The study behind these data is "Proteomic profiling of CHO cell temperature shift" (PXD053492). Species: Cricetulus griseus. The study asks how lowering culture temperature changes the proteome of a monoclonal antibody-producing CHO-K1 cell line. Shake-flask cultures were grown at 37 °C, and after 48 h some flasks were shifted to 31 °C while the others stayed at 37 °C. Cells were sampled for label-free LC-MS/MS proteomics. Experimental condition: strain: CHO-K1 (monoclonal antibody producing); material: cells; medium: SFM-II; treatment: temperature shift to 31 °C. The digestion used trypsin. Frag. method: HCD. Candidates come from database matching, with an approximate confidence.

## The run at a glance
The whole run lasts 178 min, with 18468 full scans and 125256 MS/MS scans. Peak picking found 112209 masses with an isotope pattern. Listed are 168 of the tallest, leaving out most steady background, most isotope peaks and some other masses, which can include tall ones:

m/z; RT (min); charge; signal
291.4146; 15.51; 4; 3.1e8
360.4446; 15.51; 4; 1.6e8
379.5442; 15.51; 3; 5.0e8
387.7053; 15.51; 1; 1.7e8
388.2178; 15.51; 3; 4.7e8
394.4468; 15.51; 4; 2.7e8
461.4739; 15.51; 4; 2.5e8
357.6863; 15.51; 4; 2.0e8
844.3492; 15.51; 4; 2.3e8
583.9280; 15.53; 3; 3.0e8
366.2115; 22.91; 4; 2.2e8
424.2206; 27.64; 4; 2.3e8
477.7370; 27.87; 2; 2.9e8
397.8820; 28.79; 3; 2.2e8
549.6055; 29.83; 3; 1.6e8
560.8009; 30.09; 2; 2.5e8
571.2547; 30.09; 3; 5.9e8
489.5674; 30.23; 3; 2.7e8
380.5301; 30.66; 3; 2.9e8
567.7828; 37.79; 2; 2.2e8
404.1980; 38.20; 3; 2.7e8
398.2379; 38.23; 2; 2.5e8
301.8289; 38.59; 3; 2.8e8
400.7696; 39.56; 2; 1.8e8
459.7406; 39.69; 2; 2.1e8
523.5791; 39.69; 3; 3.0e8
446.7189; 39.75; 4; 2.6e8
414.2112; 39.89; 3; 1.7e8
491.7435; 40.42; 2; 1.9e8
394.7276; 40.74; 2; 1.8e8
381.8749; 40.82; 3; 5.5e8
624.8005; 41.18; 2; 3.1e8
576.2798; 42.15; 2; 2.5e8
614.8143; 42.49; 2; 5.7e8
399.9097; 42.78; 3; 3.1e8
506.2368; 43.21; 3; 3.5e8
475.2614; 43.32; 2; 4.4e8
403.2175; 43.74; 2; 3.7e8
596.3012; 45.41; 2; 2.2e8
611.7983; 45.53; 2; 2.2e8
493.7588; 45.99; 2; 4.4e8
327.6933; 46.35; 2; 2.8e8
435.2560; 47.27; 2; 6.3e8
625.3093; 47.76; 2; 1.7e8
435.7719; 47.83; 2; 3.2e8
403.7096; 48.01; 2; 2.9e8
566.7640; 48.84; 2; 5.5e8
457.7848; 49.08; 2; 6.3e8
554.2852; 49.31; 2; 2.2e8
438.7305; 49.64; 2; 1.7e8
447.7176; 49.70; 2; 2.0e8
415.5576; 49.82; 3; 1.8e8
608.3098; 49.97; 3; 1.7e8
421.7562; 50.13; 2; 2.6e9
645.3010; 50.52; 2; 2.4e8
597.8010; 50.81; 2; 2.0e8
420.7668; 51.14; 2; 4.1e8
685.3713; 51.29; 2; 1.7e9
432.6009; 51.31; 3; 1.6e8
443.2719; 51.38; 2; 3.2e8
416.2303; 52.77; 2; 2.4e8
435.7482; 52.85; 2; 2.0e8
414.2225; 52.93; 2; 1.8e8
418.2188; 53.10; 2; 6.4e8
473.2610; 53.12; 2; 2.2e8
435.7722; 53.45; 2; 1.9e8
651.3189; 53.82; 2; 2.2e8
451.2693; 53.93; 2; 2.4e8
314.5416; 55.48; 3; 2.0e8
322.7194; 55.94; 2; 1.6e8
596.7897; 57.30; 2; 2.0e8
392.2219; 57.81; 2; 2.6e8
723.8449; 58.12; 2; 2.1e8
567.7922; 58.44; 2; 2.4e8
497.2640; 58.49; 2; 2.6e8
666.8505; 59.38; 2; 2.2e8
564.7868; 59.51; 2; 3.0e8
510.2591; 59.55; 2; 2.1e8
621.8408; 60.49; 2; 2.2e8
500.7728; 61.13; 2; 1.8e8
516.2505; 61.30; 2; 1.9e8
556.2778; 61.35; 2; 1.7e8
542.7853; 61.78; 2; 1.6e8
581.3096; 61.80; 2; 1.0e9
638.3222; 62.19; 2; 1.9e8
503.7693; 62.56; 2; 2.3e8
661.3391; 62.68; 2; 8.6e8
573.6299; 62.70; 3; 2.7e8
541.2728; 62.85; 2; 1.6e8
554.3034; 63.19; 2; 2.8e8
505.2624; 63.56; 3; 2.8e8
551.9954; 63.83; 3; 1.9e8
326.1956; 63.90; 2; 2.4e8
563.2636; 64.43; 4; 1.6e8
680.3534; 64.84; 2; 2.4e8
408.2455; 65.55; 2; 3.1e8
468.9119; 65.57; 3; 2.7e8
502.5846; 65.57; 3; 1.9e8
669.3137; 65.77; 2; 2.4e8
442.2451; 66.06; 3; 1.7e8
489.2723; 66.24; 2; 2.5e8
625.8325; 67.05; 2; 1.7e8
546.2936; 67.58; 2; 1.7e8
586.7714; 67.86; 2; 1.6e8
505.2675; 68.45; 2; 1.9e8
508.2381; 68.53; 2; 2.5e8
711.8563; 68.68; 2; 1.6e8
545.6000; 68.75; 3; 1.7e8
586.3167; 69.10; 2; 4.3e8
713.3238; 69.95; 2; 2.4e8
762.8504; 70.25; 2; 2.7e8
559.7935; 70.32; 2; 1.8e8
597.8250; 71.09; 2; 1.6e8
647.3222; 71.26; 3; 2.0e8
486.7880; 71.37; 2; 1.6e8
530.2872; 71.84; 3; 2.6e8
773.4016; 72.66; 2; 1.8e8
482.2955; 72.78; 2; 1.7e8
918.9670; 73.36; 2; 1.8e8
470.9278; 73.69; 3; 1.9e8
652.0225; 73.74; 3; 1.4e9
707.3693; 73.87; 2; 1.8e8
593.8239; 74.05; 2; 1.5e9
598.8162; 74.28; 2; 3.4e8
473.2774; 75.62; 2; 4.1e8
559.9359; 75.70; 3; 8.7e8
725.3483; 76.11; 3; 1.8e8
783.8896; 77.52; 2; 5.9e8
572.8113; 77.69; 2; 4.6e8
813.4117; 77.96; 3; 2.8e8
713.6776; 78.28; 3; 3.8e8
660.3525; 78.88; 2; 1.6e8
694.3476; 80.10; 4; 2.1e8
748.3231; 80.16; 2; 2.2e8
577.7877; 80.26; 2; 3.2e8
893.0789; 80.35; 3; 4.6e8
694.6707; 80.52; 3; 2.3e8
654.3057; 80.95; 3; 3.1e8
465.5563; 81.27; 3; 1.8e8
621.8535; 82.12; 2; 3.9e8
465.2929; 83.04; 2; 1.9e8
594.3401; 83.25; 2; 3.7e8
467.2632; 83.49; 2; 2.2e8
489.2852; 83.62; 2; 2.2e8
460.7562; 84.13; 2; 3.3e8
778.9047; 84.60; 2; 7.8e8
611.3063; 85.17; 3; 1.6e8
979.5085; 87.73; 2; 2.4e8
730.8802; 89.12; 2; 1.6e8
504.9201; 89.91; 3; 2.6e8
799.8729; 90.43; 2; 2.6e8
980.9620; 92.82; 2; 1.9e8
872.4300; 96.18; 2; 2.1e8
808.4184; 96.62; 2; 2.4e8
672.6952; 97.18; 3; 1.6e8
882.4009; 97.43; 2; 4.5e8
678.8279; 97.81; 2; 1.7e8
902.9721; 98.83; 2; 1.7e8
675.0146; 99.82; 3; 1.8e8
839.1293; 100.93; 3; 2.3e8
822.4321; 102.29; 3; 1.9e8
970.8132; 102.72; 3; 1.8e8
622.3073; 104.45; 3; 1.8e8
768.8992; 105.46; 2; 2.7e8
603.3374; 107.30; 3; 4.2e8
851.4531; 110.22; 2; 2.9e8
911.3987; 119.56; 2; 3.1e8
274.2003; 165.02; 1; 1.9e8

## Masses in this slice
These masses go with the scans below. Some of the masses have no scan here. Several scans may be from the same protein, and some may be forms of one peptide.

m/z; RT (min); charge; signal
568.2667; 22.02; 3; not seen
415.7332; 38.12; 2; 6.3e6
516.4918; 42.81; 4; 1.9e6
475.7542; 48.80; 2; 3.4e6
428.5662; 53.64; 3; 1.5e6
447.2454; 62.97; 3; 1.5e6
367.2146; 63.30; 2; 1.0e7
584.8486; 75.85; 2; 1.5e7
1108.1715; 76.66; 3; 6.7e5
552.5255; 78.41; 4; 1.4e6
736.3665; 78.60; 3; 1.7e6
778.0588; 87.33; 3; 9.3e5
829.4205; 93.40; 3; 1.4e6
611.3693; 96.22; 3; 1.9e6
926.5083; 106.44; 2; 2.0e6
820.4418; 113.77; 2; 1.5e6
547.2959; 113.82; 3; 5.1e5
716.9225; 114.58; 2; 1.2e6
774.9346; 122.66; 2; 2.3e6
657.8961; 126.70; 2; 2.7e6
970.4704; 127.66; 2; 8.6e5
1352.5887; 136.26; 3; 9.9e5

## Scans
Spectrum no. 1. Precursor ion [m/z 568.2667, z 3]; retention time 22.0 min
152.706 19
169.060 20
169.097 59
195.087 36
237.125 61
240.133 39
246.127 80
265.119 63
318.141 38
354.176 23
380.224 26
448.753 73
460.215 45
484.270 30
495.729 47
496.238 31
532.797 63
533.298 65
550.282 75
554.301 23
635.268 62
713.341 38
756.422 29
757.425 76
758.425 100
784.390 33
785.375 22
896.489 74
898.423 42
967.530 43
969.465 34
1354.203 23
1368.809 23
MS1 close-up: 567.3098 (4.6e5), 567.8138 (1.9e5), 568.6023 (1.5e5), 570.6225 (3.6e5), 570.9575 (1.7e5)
Candidate peptides:
* C(+57.02)LSHHVANAYTSSQK (90%)
Explained peaks:
152.706 19 ?
169.060 20 ?
169.097 59 ?
195.087 36 ?
237.125 61 ?
240.133 39 ?
246.127 80 a2
265.119 63 ?
318.141 38 b5^2
354.176 23 ?
380.224 26 ?
448.753 73 ?
460.215 45 b8^2
484.270 30 ?
495.729 47 b9^2
496.238 31 ?
532.797 63 ?
533.298 65 ?
550.282 75 y5
554.301 23 ?
635.268 62 b5
713.341 38 y6
756.422 29 ?
757.425 76 ?
758.425 100 ?
784.390 33 y7
785.375 22 ?
896.489 74 ?
898.423 42 y8
967.530 43 ?
969.465 34 y9
1354.203 23 ?
1368.809 23 ?

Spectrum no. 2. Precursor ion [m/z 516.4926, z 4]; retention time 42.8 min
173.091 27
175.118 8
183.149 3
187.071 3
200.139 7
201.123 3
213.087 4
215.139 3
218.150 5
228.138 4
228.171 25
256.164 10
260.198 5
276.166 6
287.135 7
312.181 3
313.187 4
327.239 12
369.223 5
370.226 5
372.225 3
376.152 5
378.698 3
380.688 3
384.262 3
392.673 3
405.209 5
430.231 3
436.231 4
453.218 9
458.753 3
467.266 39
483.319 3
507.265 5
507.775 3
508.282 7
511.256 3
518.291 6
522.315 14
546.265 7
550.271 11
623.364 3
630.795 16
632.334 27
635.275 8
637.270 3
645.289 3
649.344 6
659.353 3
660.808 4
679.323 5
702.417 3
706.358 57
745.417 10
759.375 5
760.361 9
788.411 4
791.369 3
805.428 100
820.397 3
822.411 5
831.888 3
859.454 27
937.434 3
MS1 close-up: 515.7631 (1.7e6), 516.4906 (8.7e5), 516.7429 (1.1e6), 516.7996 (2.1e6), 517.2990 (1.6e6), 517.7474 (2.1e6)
Candidate peptides:
* SFREDAPPEDKELDSEAK (90%)
Explained peaks:
173.091 27 ?
175.118 8 ?
183.149 3 ?
187.071 3 ?
200.139 7 y2-18
201.123 3 y2-17
213.087 4 ?
215.139 3 ?
218.150 5 y2
228.138 4 ?
228.171 25 ?
256.164 10 ?
260.198 5 ?
276.166 6 ?
287.135 7 ?
312.181 3 ?
313.187 4 ?
327.239 12 ?
369.223 5 ?
370.226 5 ?
372.225 3 ?
376.152 5 ?
378.698 3 ?
380.688 3 ?
384.262 3 ?
392.673 3 ?
405.209 5 ?
430.231 3 ?
436.231 4 ?
453.218 9 y12^3
458.753 3 ?
467.266 39 ?
483.319 3 ?
507.265 5 ?
507.775 3 ?
508.282 7 ?
511.256 3 ?
518.291 6 ?
522.315 14 ?
546.265 7 ?
550.271 11 ?
623.364 3 ?
630.795 16 y11^2
632.334 27 ?
635.275 8 b5
637.270 3 ?
645.289 3 ?
649.344 6 ?
659.353 3 ?
660.808 4 ?
679.323 5 y12^2
702.417 3 ?
706.358 57 ?
745.417 10 ?
759.375 5 ?
760.361 9 ?
788.411 4 ?
791.369 3 y7
805.428 100 ?
820.397 3 ?
822.411 5 ?
831.888 3 ?
859.454 27 ?
937.434 3 ?
Looks chimeric with: VKVGVNGFGR, charge 2, m/z 516.80; its peaks: y1 175.12, b2 228.17, b3 327.24, y5 550.27, y7 706.36, y8 805.43

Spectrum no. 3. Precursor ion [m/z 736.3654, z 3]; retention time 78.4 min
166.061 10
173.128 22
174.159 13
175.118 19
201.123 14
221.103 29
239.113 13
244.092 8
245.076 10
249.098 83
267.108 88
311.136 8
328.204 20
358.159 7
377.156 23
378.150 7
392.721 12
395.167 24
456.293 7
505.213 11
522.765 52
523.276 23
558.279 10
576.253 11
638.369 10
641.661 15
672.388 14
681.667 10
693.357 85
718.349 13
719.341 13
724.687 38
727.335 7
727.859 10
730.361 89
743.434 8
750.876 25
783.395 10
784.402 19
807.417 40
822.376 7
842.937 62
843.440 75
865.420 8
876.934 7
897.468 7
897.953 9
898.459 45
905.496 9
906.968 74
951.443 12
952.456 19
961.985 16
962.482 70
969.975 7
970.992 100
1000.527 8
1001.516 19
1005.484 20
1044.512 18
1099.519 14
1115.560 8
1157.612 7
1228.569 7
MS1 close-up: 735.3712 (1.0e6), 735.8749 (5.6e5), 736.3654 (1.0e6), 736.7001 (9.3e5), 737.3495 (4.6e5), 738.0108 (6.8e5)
Candidate peptides:
* EHQQALDILDMEEPINRR (99%)
Explained peaks:
166.061 10 ?
173.128 22 ?
174.159 13 ?
175.118 19 y1
201.123 14 ?
221.103 29 ?
239.113 13 a2
244.092 8 ?
245.076 10 ?
249.098 83 b2-18
267.108 88 b2
311.136 8 ?
328.204 20 y5^2
358.159 7 ?
377.156 23 b3-18
378.150 7 ?
392.721 12 y6^2
395.167 24 b3
456.293 7 ?
505.213 11 b4-18
522.765 52 y8^2
523.276 23 ?
558.279 10 ?
576.253 11 b5-18
638.369 10 y5-17
641.661 15 ?
672.388 14 ?
681.667 10 ?
693.357 85 y11^2
718.349 13 ?
719.341 13 ?
724.687 38 ?
727.335 7 ?
727.859 10 ?
730.361 89 precursor-18^3
743.434 8 ?
750.876 25 y12^2
783.395 10 ?
784.402 19 ?
807.417 40 y13^2
822.376 7 b7
842.937 62 y14^2
843.440 75 y14^2 isotope
865.420 8 ?
876.934 7 ?
897.468 7 ?
897.953 9 y15-18^2
898.459 45 y15-17^2
905.496 9 ?
906.968 74 y15^2
951.443 12 ?
952.456 19 ?
961.985 16 y16-18^2
962.482 70 y16-17^2
969.975 7 ?
970.992 100 y16^2
1000.527 8 ?
1001.516 19 ?
1005.484 20 ?
1044.512 18 y8
1099.519 14 ?
1115.560 8 ?
1157.612 7 ?
1228.569 7 ?

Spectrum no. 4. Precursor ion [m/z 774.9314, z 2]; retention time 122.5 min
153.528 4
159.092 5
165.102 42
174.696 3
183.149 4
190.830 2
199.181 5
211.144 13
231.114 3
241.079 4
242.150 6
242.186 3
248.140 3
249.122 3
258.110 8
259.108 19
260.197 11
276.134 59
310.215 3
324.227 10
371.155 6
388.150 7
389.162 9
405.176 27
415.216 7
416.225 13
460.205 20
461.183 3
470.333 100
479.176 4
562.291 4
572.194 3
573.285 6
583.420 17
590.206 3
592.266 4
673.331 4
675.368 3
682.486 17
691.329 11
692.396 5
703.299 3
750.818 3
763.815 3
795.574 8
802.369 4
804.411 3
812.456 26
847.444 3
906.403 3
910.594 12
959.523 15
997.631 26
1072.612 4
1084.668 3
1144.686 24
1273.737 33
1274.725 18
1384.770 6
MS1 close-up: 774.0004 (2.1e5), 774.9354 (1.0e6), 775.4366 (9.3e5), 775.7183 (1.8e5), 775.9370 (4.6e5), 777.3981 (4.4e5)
Candidate peptides:
* FQEFSDIVIPLIK (99%)
Explained peaks:
153.528 4 ?
159.092 5 ?
165.102 42 ?
174.696 3 ?
183.149 4 internal-IP-28
190.830 2 ?
199.181 5 ?
211.144 13 internal-IP
231.114 3 ?
241.079 4 ?
242.150 6 ?
242.186 3 y2-18
248.140 3 a2
249.122 3 ?
258.110 8 internal-QE
259.108 19 b2-17
260.197 11 y2
276.134 59 b2
310.215 3 internal-VIP
324.227 10 internal-IPL
371.155 6 ?
388.150 7 b3-17
389.162 9 ?
405.176 27 b3
415.216 7 internal-SDIV
416.225 13 ?
460.205 20 ?
461.183 3 ?
470.333 100 y4
479.176 4 internal-EFSD
562.291 4 ?
572.194 3 ?
573.285 6 ?
583.420 17 y5
590.206 3 ?
592.266 4 ?
673.331 4 ?
675.368 3 ?
682.486 17 y6
691.329 11 ?
692.396 5 y12-18^2
703.299 3 ?
750.818 3 ?
763.815 3 ?
795.574 8 y7
802.369 4 ?
804.411 3 ?
812.456 26 ?
847.444 3 ?
906.403 3 ?
910.594 12 y8
959.523 15 ?
997.631 26 y9
1072.612 4 ?
1084.668 3 ?
1144.686 24 y10
1273.737 33 y11
1274.725 18 ?
1384.770 6 ?

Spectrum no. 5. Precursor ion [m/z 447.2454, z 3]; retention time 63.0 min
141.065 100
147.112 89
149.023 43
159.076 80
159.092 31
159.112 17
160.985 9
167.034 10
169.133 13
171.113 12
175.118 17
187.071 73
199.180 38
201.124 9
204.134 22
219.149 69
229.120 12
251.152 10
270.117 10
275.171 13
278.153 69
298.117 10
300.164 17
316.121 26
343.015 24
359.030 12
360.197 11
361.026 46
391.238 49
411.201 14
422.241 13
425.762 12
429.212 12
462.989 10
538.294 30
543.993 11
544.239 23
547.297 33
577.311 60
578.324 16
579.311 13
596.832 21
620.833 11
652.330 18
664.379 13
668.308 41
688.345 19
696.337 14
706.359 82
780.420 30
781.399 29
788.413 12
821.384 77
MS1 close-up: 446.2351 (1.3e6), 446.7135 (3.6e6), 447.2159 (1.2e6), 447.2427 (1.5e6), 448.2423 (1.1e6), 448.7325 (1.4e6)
Candidate peptides:
* FVEALKTEFAGK (99%)
Explained peaks:
141.065 100 ?
147.112 89 y1
149.023 43 ?
159.076 80 ?
159.092 31 ?
159.112 17 ?
160.985 9 ?
167.034 10 ?
169.133 13 ?
171.113 12 ?
175.118 17 ?
187.071 73 ?
199.180 38 ?
201.124 9 ?
204.134 22 y2
219.149 69 a2
229.120 12 ?
251.152 10 ?
270.117 10 ?
275.171 13 y3
278.153 69 ?
298.117 10 ?
300.164 17 ?
316.121 26 ?
343.015 24 ?
359.030 12 ?
360.197 11 ?
361.026 46 ?
391.238 49 ?
411.201 14 ?
422.241 13 y4
425.762 12 ?
429.212 12 b4-18
462.989 10 ?
538.294 30 y10-18^2
543.993 11 ?
544.239 23 ?
547.297 33 y10^2
577.311 60 ?
578.324 16 ?
579.311 13 ?
596.832 21 y11^2
620.833 11 ?
652.330 18 y6
664.379 13 ?
668.308 41 ?
688.345 19 ?
696.337 14 ?
706.359 82 ?
780.420 30 y7
781.399 29 ?
788.413 12 ?
821.384 77 ?

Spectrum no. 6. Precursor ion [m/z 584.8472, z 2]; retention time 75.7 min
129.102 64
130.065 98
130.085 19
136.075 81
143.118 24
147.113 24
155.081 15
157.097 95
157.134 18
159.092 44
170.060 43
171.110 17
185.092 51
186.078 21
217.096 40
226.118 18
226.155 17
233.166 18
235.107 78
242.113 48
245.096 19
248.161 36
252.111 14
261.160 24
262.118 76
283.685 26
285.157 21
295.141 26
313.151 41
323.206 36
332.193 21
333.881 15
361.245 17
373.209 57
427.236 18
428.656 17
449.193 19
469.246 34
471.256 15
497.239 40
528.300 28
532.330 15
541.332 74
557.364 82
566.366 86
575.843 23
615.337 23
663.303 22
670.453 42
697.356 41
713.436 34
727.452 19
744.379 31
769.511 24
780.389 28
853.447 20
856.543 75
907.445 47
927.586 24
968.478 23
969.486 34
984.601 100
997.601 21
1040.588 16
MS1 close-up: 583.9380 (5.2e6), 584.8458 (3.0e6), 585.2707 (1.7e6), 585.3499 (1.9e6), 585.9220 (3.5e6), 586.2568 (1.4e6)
Candidate peptides:
* SPGASVLPVLTK (99%)
Explained peaks:
129.102 64 y1-18
130.065 98 ?
130.085 19 y1-17
136.075 81 ?
143.118 24 ?
147.113 24 y1
155.081 15 ?
157.097 95 a2
157.134 18 ?
159.092 44 ?
170.060 43 ?
171.110 17 ?
185.092 51 b2
186.078 21 ?
217.096 40 ?
226.118 18 internal-PGA
226.155 17 ?
233.166 18 ?
235.107 78 ?
242.113 48 b3
245.096 19 ?
248.161 36 y2
252.111 14 ?
261.160 24 ?
262.118 76 ?
283.685 26 ?
285.157 21 a4
295.141 26 b4-18
313.151 41 b4
323.206 36 ?
332.193 21 ?
333.881 15 ?
361.245 17 y3
373.209 57 ?
427.236 18 ?
428.656 17 ?
449.193 19 ?
469.246 34 ?
471.256 15 ?
497.239 40 ?
528.300 28 ?
532.330 15 y11-18^2
541.332 74 y11^2
557.364 82 y5
566.366 86 ?
575.843 23 precursor-18^2
615.337 23 ?
663.303 22 ?
670.453 42 y6
697.356 41 ?
713.436 34 ?
727.452 19 ?
744.379 31 ?
769.511 24 y7
780.389 28 ?
853.447 20 ?
856.543 75 y8
907.445 47 ?
927.586 24 y9
968.478 23 ?
969.486 34 ?
984.601 100 y10
997.601 21 ?
1040.588 16 ?

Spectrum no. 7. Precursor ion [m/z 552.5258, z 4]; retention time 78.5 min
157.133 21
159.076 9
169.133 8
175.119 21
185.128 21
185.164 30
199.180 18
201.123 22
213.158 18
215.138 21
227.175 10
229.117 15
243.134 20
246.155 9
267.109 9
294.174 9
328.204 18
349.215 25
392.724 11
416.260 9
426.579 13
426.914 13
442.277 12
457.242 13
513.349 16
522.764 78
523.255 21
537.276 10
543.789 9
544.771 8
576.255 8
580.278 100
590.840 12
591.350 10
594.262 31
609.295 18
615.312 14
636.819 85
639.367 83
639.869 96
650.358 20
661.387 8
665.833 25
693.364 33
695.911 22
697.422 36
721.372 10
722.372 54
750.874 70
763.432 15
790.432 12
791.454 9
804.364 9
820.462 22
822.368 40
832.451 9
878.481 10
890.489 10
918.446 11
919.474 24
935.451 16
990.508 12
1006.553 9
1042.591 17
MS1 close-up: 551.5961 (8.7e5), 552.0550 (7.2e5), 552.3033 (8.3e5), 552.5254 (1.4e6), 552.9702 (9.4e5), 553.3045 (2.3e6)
Same neutral mass as scan 3, in a different charge state and at about the same time. Shared peaks include scan 3's b2, b7, y1, y5^2, y6^2, y8^2, y11^2 and y12^2.
Candidate peptides:
* EHQQALDILDMEEPINRR (99%)
Explained peaks:
157.133 21 ?
159.076 9 ?
169.133 8 ?
175.119 21 y1
185.128 21 ?
185.164 30 ?
199.180 18 ?
201.123 22 ?
213.158 18 ?
215.138 21 ?
227.175 10 ?
229.117 15 ?
243.134 20 ?
246.155 9 ?
267.109 9 b2
294.174 9 ?
328.204 18 y5^2
349.215 25 ?
392.724 11 y6^2
416.260 9 ?
426.579 13 ?
426.914 13 ?
442.277 12 ?
457.242 13 y7^2
513.349 16 ?
522.764 78 y8^2
523.255 21 ?
537.276 10 ?
543.789 9 ?
544.771 8 ?
576.255 8 b5-18
580.278 100 y9^2
590.840 12 ?
591.350 10 ?
594.262 31 b5
609.295 18 ?
615.312 14 ?
636.819 85 y10^2
639.367 83 ?
639.869 96 ?
650.358 20 ?
661.387 8 ?
665.833 25 ?
693.364 33 y11^2
695.911 22 ?
697.422 36 ?
721.372 10 ?
722.372 54 ?
750.874 70 y12^2
763.432 15 ?
790.432 12 ?
791.454 9 ?
804.364 9 b7-18
820.462 22 ?
822.368 40 b7
832.451 9 ?
878.481 10 ?
890.489 10 ?
918.446 11 ?
919.474 24 ?
935.451 16 b8
990.508 12 ?
1006.553 9 ?
1042.591 17 ?

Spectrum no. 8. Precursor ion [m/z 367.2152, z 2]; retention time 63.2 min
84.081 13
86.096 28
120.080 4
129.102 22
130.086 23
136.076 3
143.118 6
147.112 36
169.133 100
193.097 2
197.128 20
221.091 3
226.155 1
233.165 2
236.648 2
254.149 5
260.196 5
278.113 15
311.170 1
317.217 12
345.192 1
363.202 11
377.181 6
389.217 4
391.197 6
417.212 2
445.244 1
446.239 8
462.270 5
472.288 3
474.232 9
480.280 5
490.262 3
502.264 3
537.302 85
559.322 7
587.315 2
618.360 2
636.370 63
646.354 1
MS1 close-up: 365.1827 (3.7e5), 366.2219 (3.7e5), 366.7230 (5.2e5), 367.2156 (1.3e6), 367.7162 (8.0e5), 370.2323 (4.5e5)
Candidate peptides:
* MTLAGIK (35%)
* TLMGALK (15%)
Explained peaks (top candidate):
84.081 13 Imm-K-17
86.096 28 Imm-L/I
120.080 4 ?
129.102 22 y1-18
130.086 23 y1-17
136.076 3 ?
143.118 6 ?
147.112 36 y1
169.133 100 ?
193.097 2 ?
197.128 20 ?
221.091 3 ?
226.155 1 ?
233.165 2 ?
236.648 2 ?
254.149 5 ?
260.196 5 y2
278.113 15 ?
311.170 1 ?
317.217 12 y3
345.192 1 ?
363.202 11 ?
377.181 6 ?
389.217 4 a4
391.197 6 ?
417.212 2 b4
445.244 1 ?
446.239 8 a5
462.270 5 ?
472.288 3 ?
474.232 9 b5
480.280 5 ?
490.262 3 ?
502.264 3 ?
537.302 85 ?
559.322 7 a6
587.315 2 b6
618.360 2 ?
636.370 63 ?
646.354 1 ?

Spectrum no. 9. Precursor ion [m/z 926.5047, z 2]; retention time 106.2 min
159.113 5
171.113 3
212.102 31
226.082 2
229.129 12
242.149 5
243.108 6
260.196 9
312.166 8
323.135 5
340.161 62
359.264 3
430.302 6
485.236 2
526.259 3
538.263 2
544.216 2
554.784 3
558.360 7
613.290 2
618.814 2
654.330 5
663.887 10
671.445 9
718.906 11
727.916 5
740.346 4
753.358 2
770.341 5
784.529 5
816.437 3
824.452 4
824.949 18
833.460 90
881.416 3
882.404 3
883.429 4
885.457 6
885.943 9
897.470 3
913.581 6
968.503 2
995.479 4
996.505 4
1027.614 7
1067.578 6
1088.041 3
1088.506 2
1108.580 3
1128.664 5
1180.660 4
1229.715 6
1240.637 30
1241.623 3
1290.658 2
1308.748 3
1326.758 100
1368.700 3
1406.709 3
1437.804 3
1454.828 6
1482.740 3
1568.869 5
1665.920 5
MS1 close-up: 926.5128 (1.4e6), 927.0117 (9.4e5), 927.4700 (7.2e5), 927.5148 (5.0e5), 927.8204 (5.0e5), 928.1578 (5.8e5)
Candidate peptides:
* SVPNQPTTNEILQAVLK (99%)
Explained peaks:
159.113 5 a2
171.113 3 ?
212.102 31 internal-PN
226.082 2 ?
229.129 12 ?
242.149 5 ?
243.108 6 internal-NQ
260.196 9 y2
312.166 8 ?
323.135 5 ?
340.161 62 internal-PNQ
359.264 3 y3
430.302 6 y4
485.236 2 ?
526.259 3 b5
538.263 2 internal-PNQPT
544.216 2 ?
554.784 3 ?
558.360 7 y5
613.290 2 ?
618.814 2 ?
654.330 5 ?
663.887 10 y12^2
671.445 9 y6
718.906 11 y13-18^2
727.916 5 y13^2
740.346 4 ?
753.358 2 ?
770.341 5 ?
784.529 5 y7
816.437 3 ?
824.452 4 y15-18^2
824.949 18 y15-17^2
833.460 90 y15^2
881.416 3 ?
882.404 3 ?
883.429 4 ?
885.457 6 ?
885.943 9 ?
897.470 3 ?
913.581 6 y8
968.503 2 ?
995.479 4 ?
996.505 4 ?
1027.614 7 y9
1067.578 6 ?
1088.041 3 ?
1088.506 2 ?
1108.580 3 ?
1128.664 5 y10
1180.660 4 ?
1229.715 6 y11
1240.637 30 ?
1241.623 3 ?
1290.658 2 ?
1308.748 3 y12-18
1326.758 100 y12
1368.700 3 ?
1406.709 3 ?
1437.804 3 y13-17
1454.828 6 y13
1482.740 3 ?
1568.869 5 y14
1665.920 5 y15
Looks chimeric with: AVAENQPFLIEAMTYR, charge 2, m/z 926.97; its peaks: b2 171.11, b3 242.15, b5 485.24, b6 613.29, y7 883.43, y10 1240.64, y11 1368.70, y12 1482.74

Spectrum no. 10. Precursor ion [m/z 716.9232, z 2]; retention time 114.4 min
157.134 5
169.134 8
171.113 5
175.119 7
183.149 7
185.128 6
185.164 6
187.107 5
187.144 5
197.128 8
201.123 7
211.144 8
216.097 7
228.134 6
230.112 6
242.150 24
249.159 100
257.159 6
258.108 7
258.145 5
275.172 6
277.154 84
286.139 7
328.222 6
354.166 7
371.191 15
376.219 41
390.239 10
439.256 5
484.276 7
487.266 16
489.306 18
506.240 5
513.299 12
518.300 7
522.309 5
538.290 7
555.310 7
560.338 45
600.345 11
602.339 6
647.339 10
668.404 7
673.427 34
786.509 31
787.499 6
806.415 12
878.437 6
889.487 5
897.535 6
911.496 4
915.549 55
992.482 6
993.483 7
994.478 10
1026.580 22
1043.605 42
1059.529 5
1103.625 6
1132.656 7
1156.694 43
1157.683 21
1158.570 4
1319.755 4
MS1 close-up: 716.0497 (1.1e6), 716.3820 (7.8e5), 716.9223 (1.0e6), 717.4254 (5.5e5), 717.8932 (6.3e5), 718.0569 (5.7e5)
Candidate peptides:
* LYLQELIAITQK (99%)
Explained peaks:
157.134 5 internal-IA-28
169.134 8 ?
171.113 5 ?
175.119 7 ?
183.149 7 ?
185.128 6 internal-IA
185.164 6 ?
187.107 5 ?
187.144 5 ?
197.128 8 ?
201.123 7 ?
211.144 8 ?
216.097 7 ?
228.134 6 ?
230.112 6 internal-TQ
242.150 24 internal-LQ
249.159 100 a2
257.159 6 y2-18
258.108 7 internal-QE
258.145 5 y2-17
275.172 6 y2
277.154 84 b2
286.139 7 ?
328.222 6 ?
354.166 7 ?
371.191 15 internal-LQE
376.219 41 y3
390.239 10 b3
439.256 5 ?
484.276 7 internal-LQEL
487.266 16 ?
489.306 18 y4
506.240 5 ?
513.299 12 y9-18^2
518.300 7 b4
522.309 5 y9^2
538.290 7 ?
555.310 7 ?
560.338 45 y5
600.345 11 ?
602.339 6 ?
647.339 10 b5
668.404 7 ?
673.427 34 y6
786.509 31 y7
787.499 6 ?
806.415 12 ?
878.437 6 ?
889.487 5 ?
897.535 6 y8-18
911.496 4 ?
915.549 55 y8
992.482 6 ?
993.483 7 ?
994.478 10 ?
1026.580 22 y9-17
1043.605 42 y9
1059.529 5 ?
1103.625 6 ?
1132.656 7 ?
1156.694 43 y10
1157.683 21 ?
1158.570 4 ?
1319.755 4 y11
Looks chimeric with: GIDVQQVSLVINYDLPTNR, charge 3, m/z 715.38; its peaks: b2 171.11, y1 175.12, b3 286.14, y5 600.35, y7 878.44, y8 992.48

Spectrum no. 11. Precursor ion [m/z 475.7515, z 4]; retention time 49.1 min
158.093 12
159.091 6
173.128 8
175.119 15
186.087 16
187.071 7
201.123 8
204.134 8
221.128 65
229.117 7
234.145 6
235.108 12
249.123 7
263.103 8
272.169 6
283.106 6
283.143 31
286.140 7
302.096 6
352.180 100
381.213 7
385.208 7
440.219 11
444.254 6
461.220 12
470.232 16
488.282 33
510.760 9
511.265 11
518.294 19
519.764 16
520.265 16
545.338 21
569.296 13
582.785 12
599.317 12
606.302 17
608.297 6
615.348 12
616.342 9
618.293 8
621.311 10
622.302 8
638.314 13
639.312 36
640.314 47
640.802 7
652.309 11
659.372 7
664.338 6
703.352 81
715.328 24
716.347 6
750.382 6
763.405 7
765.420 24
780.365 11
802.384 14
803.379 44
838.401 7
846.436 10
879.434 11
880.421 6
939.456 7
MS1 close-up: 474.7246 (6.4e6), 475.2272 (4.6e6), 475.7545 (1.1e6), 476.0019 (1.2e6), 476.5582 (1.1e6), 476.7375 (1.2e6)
Candidate peptides:
* AKHEVSGETVVFQGGGLGK (90%)
Explained peaks:
158.093 12 ?
159.091 6 ?
173.128 8 ?
175.119 15 ?
186.087 16 ?
187.071 7 ?
201.123 8 ?
204.134 8 y2
221.128 65 ?
229.117 7 ?
234.145 6 ?
235.108 12 ?
249.123 7 ?
263.103 8 ?
272.169 6 ?
283.106 6 ?
283.143 31 ?
286.140 7 ?
302.096 6 ?
352.180 100 ?
381.213 7 ?
385.208 7 ?
440.219 11 ?
444.254 6 ?
461.220 12 b9-18^2
470.232 16 b9^2
488.282 33 y6
510.760 9 b10-18^2
511.265 11 b10-18^2 isotope
518.294 19 ?
519.764 16 b10^2
520.265 16 b10^2 isotope
545.338 21 ?
569.296 13 b11^2
582.785 12 ?
599.317 12 y7-17
606.302 17 ?
608.297 6 ?
615.348 12 ?
616.342 9 y7
618.293 8 ?
621.311 10 ?
622.302 8 ?
638.314 13 ?
639.312 36 ?
640.314 47 ?
640.802 7 ?
652.309 11 ?
659.372 7 ?
664.338 6 ?
703.352 81 ?
715.328 24 ?
716.347 6 ?
750.382 6 ?
763.405 7 y8
765.420 24 ?
780.365 11 ?
802.384 14 ?
803.379 44 ?
838.401 7 b8
846.436 10 ?
879.434 11 ?
880.421 6 ?
939.456 7 b9

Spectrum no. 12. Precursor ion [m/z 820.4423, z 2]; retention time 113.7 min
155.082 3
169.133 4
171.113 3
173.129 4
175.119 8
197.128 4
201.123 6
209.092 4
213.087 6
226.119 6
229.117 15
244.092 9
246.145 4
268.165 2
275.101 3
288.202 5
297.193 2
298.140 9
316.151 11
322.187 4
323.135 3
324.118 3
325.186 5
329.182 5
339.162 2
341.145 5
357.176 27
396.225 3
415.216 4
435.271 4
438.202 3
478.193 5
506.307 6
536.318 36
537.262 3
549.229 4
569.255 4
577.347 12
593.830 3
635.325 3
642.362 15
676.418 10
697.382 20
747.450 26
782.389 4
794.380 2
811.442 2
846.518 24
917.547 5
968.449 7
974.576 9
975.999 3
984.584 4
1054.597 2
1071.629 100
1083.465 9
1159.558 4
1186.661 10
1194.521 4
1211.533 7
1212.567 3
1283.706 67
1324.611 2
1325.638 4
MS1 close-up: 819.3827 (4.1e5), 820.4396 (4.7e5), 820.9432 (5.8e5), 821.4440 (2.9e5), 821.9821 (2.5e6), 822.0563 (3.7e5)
Candidate peptides:
* LDQPDPGAVAVAAIFR (99%)
Explained peaks:
155.082 3 internal-PG
169.133 4 ?
171.113 3 internal-AV
173.129 4 ?
175.119 8 y1
197.128 4 ?
201.123 6 a2
209.092 4 ?
213.087 6 internal-PD
226.119 6 internal-QP
229.117 15 b2
244.092 9 internal-DQ
246.145 4 ?
268.165 2 ?
275.101 3 ?
288.202 5 ?
297.193 2 ?
298.140 9 ?
316.151 11 ?
322.187 4 y2
323.135 3 ?
324.118 3 ?
325.186 5 internal-PGAV
329.182 5 a3
339.162 2 b3-18
341.145 5 internal-DQP
357.176 27 b3
396.225 3 internal-PGAVA
415.216 4 ?
435.271 4 y3
438.202 3 ?
478.193 5 ?
506.307 6 y4
536.318 36 y11^2
537.262 3 internal-PDPGAV
549.229 4 ?
569.255 4 b5
577.347 12 y5
593.830 3 y12^2
635.325 3 ?
642.362 15 y13^2
676.418 10 y6
697.382 20 y14-18^2
747.450 26 y7
782.389 4 ?
794.380 2 ?
811.442 2 precursor-18^2
846.518 24 y8
917.547 5 y9
968.449 7 ?
974.576 9 y10
975.999 3 ?
984.584 4 ?
1054.597 2 y11-17
1071.629 100 y11
1083.465 9 ?
1159.558 4 ?
1186.661 10 y12
1194.521 4 ?
1211.533 7 ?
1212.567 3 ?
1283.706 67 y13
1324.611 2 ?
1325.638 4 ?

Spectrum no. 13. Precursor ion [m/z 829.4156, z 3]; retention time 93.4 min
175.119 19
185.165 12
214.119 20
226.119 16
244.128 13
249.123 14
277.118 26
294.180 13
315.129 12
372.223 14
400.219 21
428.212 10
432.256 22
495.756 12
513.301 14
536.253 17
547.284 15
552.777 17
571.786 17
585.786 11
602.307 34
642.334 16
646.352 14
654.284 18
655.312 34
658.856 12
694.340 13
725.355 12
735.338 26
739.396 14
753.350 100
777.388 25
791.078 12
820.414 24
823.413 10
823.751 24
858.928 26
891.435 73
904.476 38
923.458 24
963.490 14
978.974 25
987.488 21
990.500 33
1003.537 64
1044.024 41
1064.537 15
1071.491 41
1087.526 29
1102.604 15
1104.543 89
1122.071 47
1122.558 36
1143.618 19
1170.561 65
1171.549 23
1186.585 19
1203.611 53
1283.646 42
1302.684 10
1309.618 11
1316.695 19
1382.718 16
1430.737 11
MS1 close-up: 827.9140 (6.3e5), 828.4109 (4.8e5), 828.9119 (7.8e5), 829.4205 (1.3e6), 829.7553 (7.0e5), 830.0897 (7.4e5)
Candidate peptides:
* DKGVLQEGEDVLVNVNMVDKER (90%)
Explained peaks:
175.119 19 y1
185.165 12 ?
214.119 20 internal-VN
226.119 16 b2-18
244.128 13 b2
249.123 14 ?
277.118 26 ?
294.180 13 ?
315.129 12 internal-QEG
372.223 14 a4
400.219 21 b4
428.212 10 internal-LQEG
432.256 22 y3
495.756 12 y8^2
513.301 14 b5
536.253 17 b10^2
547.284 15 y4
552.777 17 y9^2
571.786 17 ?
585.786 11 b11^2
602.307 34 y10^2
642.334 16 b12^2
646.352 14 y5
654.284 18 ?
655.312 34 ?
658.856 12 y11^2
694.340 13 ?
725.355 12 ?
735.338 26 ?
739.396 14 ?
753.350 100 ?
777.388 25 y6
791.078 12 y21^3
820.414 24 ?
823.413 10 precursor-18^3
823.751 24 precursor-17^3
858.928 26 y15^2
891.435 73 y7
904.476 38 ?
923.458 24 y16^2
963.490 14 ?
978.974 25 y17-17^2
987.488 21 y17^2
990.500 33 y8
1003.537 64 ?
1044.024 41 y18^2
1064.537 15 ?
1071.491 41 b10
1087.526 29 y9-17
1102.604 15 ?
1104.543 89 y9
1122.071 47 y20^2
1122.558 36 ?
1143.618 19 ?
1170.561 65 b11
1171.549 23 ?
1186.585 19 y10-17
1203.611 53 y10
1283.646 42 b12
1302.684 10 ?
1309.618 11 ?
1316.695 19 y11
1382.718 16 b13
1430.737 11 ?
Looks chimeric with: QVQAEVPGSPIFVMR, charge 2, m/z 829.44; its peaks: y9 1003.54, y10 1102.60, y12 1302.68, y13 1430.74

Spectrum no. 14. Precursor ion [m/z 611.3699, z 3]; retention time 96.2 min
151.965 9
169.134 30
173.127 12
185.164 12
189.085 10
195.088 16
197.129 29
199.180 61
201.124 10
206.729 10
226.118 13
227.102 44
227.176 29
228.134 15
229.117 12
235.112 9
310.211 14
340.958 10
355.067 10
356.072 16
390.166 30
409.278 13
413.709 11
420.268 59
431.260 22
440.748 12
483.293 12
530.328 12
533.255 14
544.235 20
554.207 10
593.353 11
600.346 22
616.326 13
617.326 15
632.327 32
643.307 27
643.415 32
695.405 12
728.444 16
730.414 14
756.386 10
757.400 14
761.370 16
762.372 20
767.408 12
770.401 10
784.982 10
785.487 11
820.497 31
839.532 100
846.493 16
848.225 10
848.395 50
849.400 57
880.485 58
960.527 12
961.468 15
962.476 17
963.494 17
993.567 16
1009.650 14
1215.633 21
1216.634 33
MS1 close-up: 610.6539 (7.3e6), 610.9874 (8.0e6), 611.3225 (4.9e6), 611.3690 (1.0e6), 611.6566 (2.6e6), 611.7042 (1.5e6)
Candidate peptides:
* LDKPQLQGIPVLVLGNK (99%)
Explained peaks:
151.965 9 ?
169.134 30 ?
173.127 12 ?
185.164 12 ?
189.085 10 ?
195.088 16 ?
197.129 29 ?
199.180 61 ?
201.124 10 a2
206.729 10 ?
226.118 13 ?
227.102 44 ?
227.176 29 ?
228.134 15 ?
229.117 12 b2
235.112 9 ?
310.211 14 internal-IPV
340.958 10 ?
355.067 10 ?
356.072 16 ?
390.166 30 ?
409.278 13 internal-PVLV
413.709 11 ?
420.268 59 y8^2
431.260 22 y4
440.748 12 b8^2
483.293 12 ?
530.328 12 y5
533.255 14 ?
544.235 20 ?
554.207 10 ?
593.353 11 ?
600.346 22 ?
616.326 13 ?
617.326 15 ?
632.327 32 ?
643.307 27 ?
643.415 32 y6
695.405 12 b6
728.444 16 ?
730.414 14 ?
756.386 10 ?
757.400 14 ?
761.370 16 ?
762.372 20 ?
767.408 12 ?
770.401 10 ?
784.982 10 ?
785.487 11 ?
820.497 31 ?
839.532 100 y8
846.493 16 ?
848.225 10 ?
848.395 50 ?
849.400 57 ?
880.485 58 b8
960.527 12 ?
961.468 15 ?
962.476 17 ?
963.494 17 ?
993.567 16 b9
1009.650 14 ?
1215.633 21 ?
1216.634 33 ?

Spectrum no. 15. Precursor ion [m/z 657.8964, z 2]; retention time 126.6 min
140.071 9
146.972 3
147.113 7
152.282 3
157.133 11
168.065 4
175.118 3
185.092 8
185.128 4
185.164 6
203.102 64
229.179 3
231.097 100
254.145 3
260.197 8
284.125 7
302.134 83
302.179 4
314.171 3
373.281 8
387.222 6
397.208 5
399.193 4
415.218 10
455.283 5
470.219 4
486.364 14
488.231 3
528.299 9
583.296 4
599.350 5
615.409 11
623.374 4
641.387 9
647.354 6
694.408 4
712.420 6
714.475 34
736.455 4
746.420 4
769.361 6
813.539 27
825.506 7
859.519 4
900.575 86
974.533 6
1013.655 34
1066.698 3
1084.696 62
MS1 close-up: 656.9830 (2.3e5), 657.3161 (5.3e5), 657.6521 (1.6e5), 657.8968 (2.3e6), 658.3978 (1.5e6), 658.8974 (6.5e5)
Candidate peptides:
* TEALSVVELLLK (99%)
Explained peaks:
140.071 9 ?
146.972 3 ?
147.113 7 y1
152.282 3 ?
157.133 11 internal-AL-28
168.065 4 ?
175.118 3 ?
185.092 8 ?
185.128 4 internal-AL
185.164 6 ?
203.102 64 a2
229.179 3 ?
231.097 100 b2
254.145 3 ?
260.197 8 y2
284.125 7 b3-18
302.134 83 b3
302.179 4 ?
314.171 3 internal-EAL
373.281 8 y3
387.222 6 a4
397.208 5 b4-18
399.193 4 ?
415.218 10 b4
455.283 5 internal-VELL
470.219 4 ?
486.364 14 y4
488.231 3 ?
528.299 9 ?
583.296 4 ?
599.350 5 ?
615.409 11 y5
623.374 4 ?
641.387 9 ?
647.354 6 ?
694.408 4 ?
712.420 6 ?
714.475 34 y6
736.455 4 ?
746.420 4 ?
769.361 6 ?
813.539 27 y7
825.506 7 ?
859.519 4 ?
900.575 86 y8
974.533 6 ?
1013.655 34 y9
1066.698 3 ?
1084.696 62 y10

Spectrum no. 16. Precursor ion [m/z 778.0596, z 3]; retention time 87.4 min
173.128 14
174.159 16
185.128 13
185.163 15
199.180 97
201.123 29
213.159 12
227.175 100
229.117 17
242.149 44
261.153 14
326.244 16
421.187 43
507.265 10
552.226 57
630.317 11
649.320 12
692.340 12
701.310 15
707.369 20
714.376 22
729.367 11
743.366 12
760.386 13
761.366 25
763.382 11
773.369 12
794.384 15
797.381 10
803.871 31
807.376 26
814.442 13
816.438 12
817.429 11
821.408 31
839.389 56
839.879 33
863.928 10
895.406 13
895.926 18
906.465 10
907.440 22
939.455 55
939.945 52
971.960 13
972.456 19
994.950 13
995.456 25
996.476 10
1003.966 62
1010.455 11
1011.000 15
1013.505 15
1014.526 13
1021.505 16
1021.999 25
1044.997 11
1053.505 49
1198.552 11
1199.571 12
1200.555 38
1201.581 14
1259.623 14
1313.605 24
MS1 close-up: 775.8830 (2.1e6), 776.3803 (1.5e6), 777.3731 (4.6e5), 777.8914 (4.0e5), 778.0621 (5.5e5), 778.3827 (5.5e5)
Candidate peptides:
* LLVESLATM(+15.99)ETDNRPELQEK (90%)
Explained peaks:
173.128 14 ?
174.159 16 ?
185.128 13 ?
185.163 15 ?
199.180 97 a2
201.123 29 ?
213.159 12 ?
227.175 100 b2
229.117 17 ?
242.149 44 ?
261.153 14 ?
326.244 16 b3
421.187 43 ?
507.265 10 y8^2
552.226 57 ?
630.317 11 ?
649.320 12 ?
692.340 12 ?
701.310 15 ?
707.369 20 ?
714.376 22 ?
729.367 11 ?
743.366 12 ?
760.386 13 ?
761.366 25 ?
763.382 11 ?
773.369 12 ?
794.384 15 ?
797.381 10 ?
803.871 31 y13^2
807.376 26 ?
814.442 13 ?
816.438 12 ?
817.429 11 ?
821.408 31 ?
839.389 56 y14^2
839.879 33 ?
863.928 10 y15-64^2
895.406 13 ?
895.926 18 y15^2
906.465 10 ?
907.440 22 ?
939.455 55 y16^2
939.945 52 ?
971.960 13 ?
972.456 19 ?
994.950 13 y17-18^2
995.456 25 y17-17^2
996.476 10 ?
1003.966 62 y17^2
1010.455 11 ?
1011.000 15 ?
1013.505 15 ?
1014.526 13 ?
1021.505 16 y18-64^2
1021.999 25 y18-64^2 isotope
1044.997 11 y18-17^2
1053.505 49 y18^2
1198.552 11 ?
1199.571 12 ?
1200.555 38 ?
1201.581 14 ?
1259.623 14 ?
1313.605 24 ?

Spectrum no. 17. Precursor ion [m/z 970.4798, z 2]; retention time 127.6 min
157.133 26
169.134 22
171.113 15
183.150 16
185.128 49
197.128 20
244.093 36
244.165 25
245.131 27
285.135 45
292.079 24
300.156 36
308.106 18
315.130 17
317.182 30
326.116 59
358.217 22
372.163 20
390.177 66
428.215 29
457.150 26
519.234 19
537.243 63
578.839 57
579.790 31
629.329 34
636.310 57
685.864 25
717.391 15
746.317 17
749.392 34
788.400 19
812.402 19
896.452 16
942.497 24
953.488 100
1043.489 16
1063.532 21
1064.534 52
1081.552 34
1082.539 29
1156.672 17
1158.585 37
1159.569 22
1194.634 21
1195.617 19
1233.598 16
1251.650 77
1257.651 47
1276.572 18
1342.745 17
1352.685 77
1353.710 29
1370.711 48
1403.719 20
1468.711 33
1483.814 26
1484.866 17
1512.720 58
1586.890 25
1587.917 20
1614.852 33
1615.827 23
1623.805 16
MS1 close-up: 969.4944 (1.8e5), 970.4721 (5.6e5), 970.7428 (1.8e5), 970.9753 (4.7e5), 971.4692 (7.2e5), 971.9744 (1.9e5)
Candidate peptides:
* LADQC(+57.02)TGLQGFLVFHSF (90%)
Explained peaks:
157.133 26 a2
169.134 22 ?
171.113 15 internal-GL
183.150 16 ?
185.128 49 b2
197.128 20 ?
244.093 36 internal-DQ
244.165 25 ?
245.131 27 ?
285.135 45 internal-FH
292.079 24 ?
300.156 36 b3
308.106 18 ?
315.130 17 internal-ADQ
317.182 30 ?
326.116 59 ?
358.217 22 ?
372.163 20 y3-18
390.177 66 y3
428.215 29 b4
457.150 26 ?
519.234 19 y4-18
537.243 63 y4
578.839 57 ?
579.790 31 ?
629.329 34 ?
636.310 57 y5
685.864 25 ?
717.391 15 ?
746.317 17 b7
749.392 34 y6
788.400 19 ?
812.402 19 ?
896.452 16 y7
942.497 24 ?
953.488 100 y8
1043.489 16 ?
1063.532 21 y9-18
1064.534 52 y9-17
1081.552 34 y9
1082.539 29 ?
1156.672 17 ?
1158.585 37 ?
1159.569 22 ?
1194.634 21 y10
1195.617 19 ?
1233.598 16 ?
1251.650 77 y11
1257.651 47 ?
1276.572 18 ?
1342.745 17 ?
1352.685 77 y12
1353.710 29 ?
1370.711 48 ?
1403.719 20 b13
1468.711 33 ?
1483.814 26 ?
1484.866 17 ?
1512.720 58 y13
1586.890 25 ?
1587.917 20 ?
1614.852 33 ?
1615.827 23 ?
1623.805 16 ?

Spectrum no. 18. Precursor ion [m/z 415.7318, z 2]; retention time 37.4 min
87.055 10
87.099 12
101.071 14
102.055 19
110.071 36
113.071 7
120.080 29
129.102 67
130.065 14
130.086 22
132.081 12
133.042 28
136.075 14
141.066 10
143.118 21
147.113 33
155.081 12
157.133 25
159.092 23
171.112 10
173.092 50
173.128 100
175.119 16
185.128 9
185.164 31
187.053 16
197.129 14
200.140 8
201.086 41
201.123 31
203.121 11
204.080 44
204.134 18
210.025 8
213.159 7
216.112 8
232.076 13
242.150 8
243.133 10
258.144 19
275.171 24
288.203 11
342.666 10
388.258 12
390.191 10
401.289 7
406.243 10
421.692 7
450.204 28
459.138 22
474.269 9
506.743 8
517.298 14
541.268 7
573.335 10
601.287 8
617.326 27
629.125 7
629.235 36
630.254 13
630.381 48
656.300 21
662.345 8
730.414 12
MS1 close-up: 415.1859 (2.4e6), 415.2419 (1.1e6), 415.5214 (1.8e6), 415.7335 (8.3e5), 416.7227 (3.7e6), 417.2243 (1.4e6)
Candidate peptides:
* AELEIQK (45%)
* AELELQK (45%)
Explained peaks (top candidate):
87.055 10 ?
87.099 12 ?
101.071 14 Imm-Q
102.055 19 Imm-E
110.071 36 ?
113.071 7 ?
120.080 29 ?
129.102 67 y1-18
130.065 14 ?
130.086 22 y1-17
132.081 12 ?
133.042 28 ?
136.075 14 ?
141.066 10 ?
143.118 21 ?
147.113 33 y1
155.081 12 ?
157.133 25 ?
159.092 23 ?
171.112 10 ?
173.092 50 a2
173.128 100 ?
175.119 16 ?
185.128 9 ?
185.164 31 ?
187.053 16 ?
197.129 14 ?
200.140 8 ?
201.086 41 b2
201.123 31 ?
203.121 11 ?
204.080 44 ?
204.134 18 ?
210.025 8 ?
213.159 7 ?
216.112 8 ?
232.076 13 ?
242.150 8 ?
243.133 10 ?
258.144 19 y2-17
275.171 24 y2
288.203 11 ?
342.666 10 ?
388.258 12 y3
390.191 10 ?
401.289 7 ?
406.243 10 ?
421.692 7 ?
450.204 28 ?
459.138 22 ?
474.269 9 ?
506.743 8 ?
517.298 14 y4
541.268 7 ?
573.335 10 ?
601.287 8 ?
617.326 27 ?
629.125 7 ?
629.235 36 ?
630.254 13 ?
630.381 48 y5
656.300 21 ?
662.345 8 ?
730.414 12 ?

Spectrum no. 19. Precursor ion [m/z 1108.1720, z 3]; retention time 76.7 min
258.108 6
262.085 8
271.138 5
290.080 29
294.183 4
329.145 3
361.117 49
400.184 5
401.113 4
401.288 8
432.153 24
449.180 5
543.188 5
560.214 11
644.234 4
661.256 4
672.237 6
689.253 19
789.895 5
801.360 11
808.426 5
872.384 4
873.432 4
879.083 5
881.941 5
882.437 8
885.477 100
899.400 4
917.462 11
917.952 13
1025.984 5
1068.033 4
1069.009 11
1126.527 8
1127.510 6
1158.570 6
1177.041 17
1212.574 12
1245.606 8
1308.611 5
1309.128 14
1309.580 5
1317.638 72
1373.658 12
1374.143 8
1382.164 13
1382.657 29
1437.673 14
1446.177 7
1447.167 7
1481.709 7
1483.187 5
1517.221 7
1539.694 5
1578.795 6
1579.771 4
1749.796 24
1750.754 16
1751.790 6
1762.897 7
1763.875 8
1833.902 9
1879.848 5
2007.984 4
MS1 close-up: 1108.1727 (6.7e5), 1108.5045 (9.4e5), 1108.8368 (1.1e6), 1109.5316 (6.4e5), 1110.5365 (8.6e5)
Candidate peptides:
* C(+57.02)EAAQEPLATDSTDAPSPVHSSADPGSQDLLR (99%)
Explained peaks:
258.108 6 internal-QE
262.085 8 a2
271.138 5 internal-AAQ
290.080 29 b2
294.183 4 ?
329.145 3 internal-AQE
361.117 49 b3
400.184 5 internal-EAAQ
401.113 4 ?
401.288 8 y3
432.153 24 b4
449.180 5 ?
543.188 5 b5-17
560.214 11 b5
644.234 4 ?
661.256 4 a6
672.237 6 b6-17
689.253 19 b6
789.895 5 y15^2
801.360 11 ?
808.426 5 ?
872.384 4 ?
873.432 4 y17-17^2
879.083 5 ?
881.941 5 y17^2
882.437 8 y17^2 isotope
885.477 100 y8
899.400 4 b8
917.462 11 y18^2
917.952 13 ?
1025.984 5 ?
1068.033 4 ?
1069.009 11 y21^2
1126.527 8 y22^2
1127.510 6 ?
1158.570 6 y11
1177.041 17 y23^2
1212.574 12 y24^2
1245.606 8 y12
1308.611 5 y26-18^2
1309.128 14 y26-17^2
1309.580 5 ?
1317.638 72 y26^2
1373.658 12 y27-17^2
1374.143 8 ?
1382.164 13 y27^2
1382.657 29 y13
1437.673 14 y28-17^2
1446.177 7 y28^2
1447.167 7 ?
1481.709 7 y14
1483.187 5 ?
1517.221 7 y30^2
1539.694 5 ?
1578.795 6 y15
1579.771 4 ?
1749.796 24 ?
1750.754 16 ?
1751.790 6 ?
1762.897 7 y17
1763.875 8 ?
1833.902 9 y18
1879.848 5 ?
2007.984 4 ?

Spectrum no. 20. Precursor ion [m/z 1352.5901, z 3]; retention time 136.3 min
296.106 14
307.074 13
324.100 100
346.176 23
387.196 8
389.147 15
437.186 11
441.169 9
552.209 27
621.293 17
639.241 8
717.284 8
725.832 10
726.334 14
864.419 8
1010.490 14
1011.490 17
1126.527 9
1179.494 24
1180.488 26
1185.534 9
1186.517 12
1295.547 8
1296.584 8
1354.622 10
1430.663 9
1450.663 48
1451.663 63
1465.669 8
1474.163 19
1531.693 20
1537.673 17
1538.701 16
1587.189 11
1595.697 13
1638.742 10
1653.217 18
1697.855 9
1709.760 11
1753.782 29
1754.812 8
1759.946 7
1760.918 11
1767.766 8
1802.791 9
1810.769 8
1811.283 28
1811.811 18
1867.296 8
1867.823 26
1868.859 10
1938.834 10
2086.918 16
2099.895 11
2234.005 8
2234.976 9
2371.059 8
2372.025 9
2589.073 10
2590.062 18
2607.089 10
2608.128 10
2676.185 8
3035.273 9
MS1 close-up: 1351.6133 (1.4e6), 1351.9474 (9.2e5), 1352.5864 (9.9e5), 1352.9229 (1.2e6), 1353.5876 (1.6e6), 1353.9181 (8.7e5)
Candidate peptides:
* YC(+57.02)LDSLDEDSFDIIHFFGNETSPGGNDFEIYADPR (90%)
Explained peaks:
296.106 14 a2
307.074 13 ?
324.100 100 b2
346.176 23 ?
387.196 8 y3
389.147 15 internal-C(+57.02)LD
437.186 11 b3
441.169 9 internal-PGGND
552.209 27 b4
621.293 17 y5
639.241 8 b5
717.284 8 ?
725.832 10 y13^2
726.334 14 y13^2 isotope
864.419 8 ?
1010.490 14 y8
1011.490 17 y8 isotope
1126.527 9 ?
1179.494 24 ?
1180.488 26 ?
1185.534 9 y21^2
1186.517 12 ?
1295.547 8 ?
1296.584 8 y11
1354.622 10 ?
1430.663 9 ?
1450.663 48 y13
1451.663 63 y13 isotope
1465.669 8 ?
1474.163 19 ?
1531.693 20 ?
1537.673 17 y14
1538.701 16 ?
1587.189 11 ?
1595.697 13 ?
1638.742 10 y15
1653.217 18 ?
1697.855 9 ?
1709.760 11 ?
1753.782 29 ?
1754.812 8 ?
1759.946 7 ?
1760.918 11 ?
1767.766 8 y16
1802.791 9 ?
1810.769 8 ?
1811.283 28 ?
1811.811 18 ?
1867.296 8 ?
1867.823 26 ?
1868.859 10 ?
1938.834 10 y18
2086.918 16 ?
2099.895 11 b17-18
2234.005 8 ?
2234.976 9 ?
2371.059 8 ?
2372.025 9 ?
2589.073 10 b22-17
2590.062 18 b22-17 isotope
2607.089 10 ?
2608.128 10 ?
2676.185 8 ?
3035.273 9 ?

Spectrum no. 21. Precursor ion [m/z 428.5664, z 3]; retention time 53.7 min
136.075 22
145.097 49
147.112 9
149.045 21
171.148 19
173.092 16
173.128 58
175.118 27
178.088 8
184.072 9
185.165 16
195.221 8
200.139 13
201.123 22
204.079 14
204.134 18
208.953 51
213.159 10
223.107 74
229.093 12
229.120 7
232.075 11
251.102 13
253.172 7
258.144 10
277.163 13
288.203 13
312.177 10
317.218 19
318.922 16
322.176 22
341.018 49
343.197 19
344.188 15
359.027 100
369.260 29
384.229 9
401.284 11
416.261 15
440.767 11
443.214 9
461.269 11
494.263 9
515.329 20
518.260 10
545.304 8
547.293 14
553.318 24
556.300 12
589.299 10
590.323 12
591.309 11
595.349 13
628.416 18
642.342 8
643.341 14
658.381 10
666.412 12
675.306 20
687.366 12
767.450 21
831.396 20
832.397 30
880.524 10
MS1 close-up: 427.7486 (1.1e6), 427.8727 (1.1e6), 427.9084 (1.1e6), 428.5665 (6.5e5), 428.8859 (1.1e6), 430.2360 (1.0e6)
Candidate peptides:
* TAC(+57.02)ALTIHAIGR (99%)
Explained peaks:
136.075 22 ?
145.097 49 a2
147.112 9 ?
149.045 21 ?
171.148 19 ?
173.092 16 b2
173.128 58 ?
175.118 27 y1
178.088 8 ?
184.072 9 ?
185.165 16 ?
195.221 8 ?
200.139 13 ?
201.123 22 ?
204.079 14 ?
204.134 18 ?
208.953 51 ?
213.159 10 ?
223.107 74 ?
229.093 12 ?
229.120 7 ?
232.075 11 ?
251.102 13 ?
253.172 7 ?
258.144 10 ?
277.163 13 y5^2
288.203 13 ?
312.177 10 ?
317.218 19 ?
318.922 16 ?
322.176 22 ?
341.018 49 ?
343.197 19 ?
344.188 15 ?
359.027 100 ?
369.260 29 ?
384.229 9 y7^2
401.284 11 ?
416.261 15 y4
440.767 11 y8^2
443.214 9 ?
461.269 11 ?
494.263 9 ?
515.329 20 ?
518.260 10 ?
545.304 8 ?
547.293 14 y10-18^2
553.318 24 y5
556.300 12 y10^2
589.299 10 ?
590.323 12 ?
591.309 11 ?
595.349 13 ?
628.416 18 ?
642.342 8 precursor^2
643.341 14 ?
658.381 10 ?
666.412 12 ?
675.306 20 ?
687.366 12 ?
767.450 21 y7
831.396 20 ?
832.397 30 ?
880.524 10 y8

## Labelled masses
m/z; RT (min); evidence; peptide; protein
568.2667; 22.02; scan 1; C(+57.02)LSHHVANAYTSSQK; Torsin-1A-interacting protein 1 (G3H7J2)
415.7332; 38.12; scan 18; AELEIQK (I or L uncertain); Sart1
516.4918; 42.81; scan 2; SFREDAPPEDKELDSEAK; Cds2
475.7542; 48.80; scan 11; AKHEVSGETVVFQGGGLGK; Ecpas
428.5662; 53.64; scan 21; TAC(+57.02)ALTIHAIGR; Ecpas
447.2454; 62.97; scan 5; FVEALKTEFAGK; Pmm1
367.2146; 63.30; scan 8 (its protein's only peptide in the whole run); MTLAGIK (only a guess); Uncharacterized protein (G3IGQ0), if the peptide is right (rests on one peptide)
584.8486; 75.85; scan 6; SPGASVLPVLTK; Tkfc
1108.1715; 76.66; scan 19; C(+57.02)EAAQEPLATDSTDAPSPVHSSADPGSQDLLR; Torsin-1A-interacting protein 1 (G3H7J2)
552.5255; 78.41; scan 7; EHQQALDILDMEEPINRR; Cdc16
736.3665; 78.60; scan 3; EHQQALDILDMEEPINRR; Cdc16
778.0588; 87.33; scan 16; LLVESLATM(+15.99)ETDNRPELQEK; Ecpas
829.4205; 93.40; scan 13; DKGVLQEGEDVLVNVNMVDKER; Sart1
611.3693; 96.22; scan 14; LDKPQLQGIPVLVLGNK; Arl8b
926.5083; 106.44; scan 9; SVPNQPTTNEILQAVLK; Ecpas
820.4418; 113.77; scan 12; LDQPDPGAVAVAAIFR; Tkfc
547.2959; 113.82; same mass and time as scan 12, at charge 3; LDQPDPGAVAVAAIFR; Tkfc
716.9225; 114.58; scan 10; LYLQELIAITQK; Ecpas
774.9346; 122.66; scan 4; FQEFSDIVIPLIK; Ecpas
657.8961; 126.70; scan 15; TEALSVVELLLK; Ecpas
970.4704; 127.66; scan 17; LADQC(+57.02)TGLQGFLVFHSF; TUBA1B (or a close relative)
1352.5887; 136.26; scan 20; YC(+57.02)LDSLDEDSFDIIHFFGNETSPGGNDFEIYADPR; Pmm1

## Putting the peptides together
- Scans 1 and 19: 2 peptides of Torsin-1A-interacting protein 1 (LOC100755074, G3H7J2). These scans cover residues 156-187 and 319-333 of its 479 residues.
- Scans 4, 9, 10, 11, 15, 16 and 21: 7 peptides of Proteasome adapter and scaffold protein ECM29 (Ecpas, A0A8C2MRC7). These scans cover residues 1032-1050, 1451-1462, 1517-1528, 1600-1616, 1645-1657, 1779-1790 and 1808-1827 of its 1839 residues.
- Scans 5 and 20: 2 peptides of Phosphomannomutase (Pmm1, A0A8C2QML2). These scans cover residues 166-177 and 200-234 of its 262 residues.
- Scans 6 and 12: 2 peptides of Triokinase/FMN cyclase (Tkfc, G3II70). These scans cover residues 511-522 and 552-567 of its 578 residues.
- Scans 13 and 18: 2 peptides of Squamous cell carcinoma antigen recognized by T cells 1 (Sart1, A0A8C2MUT3). These scans cover residues 278-299 and 501-507 of its 807 residues.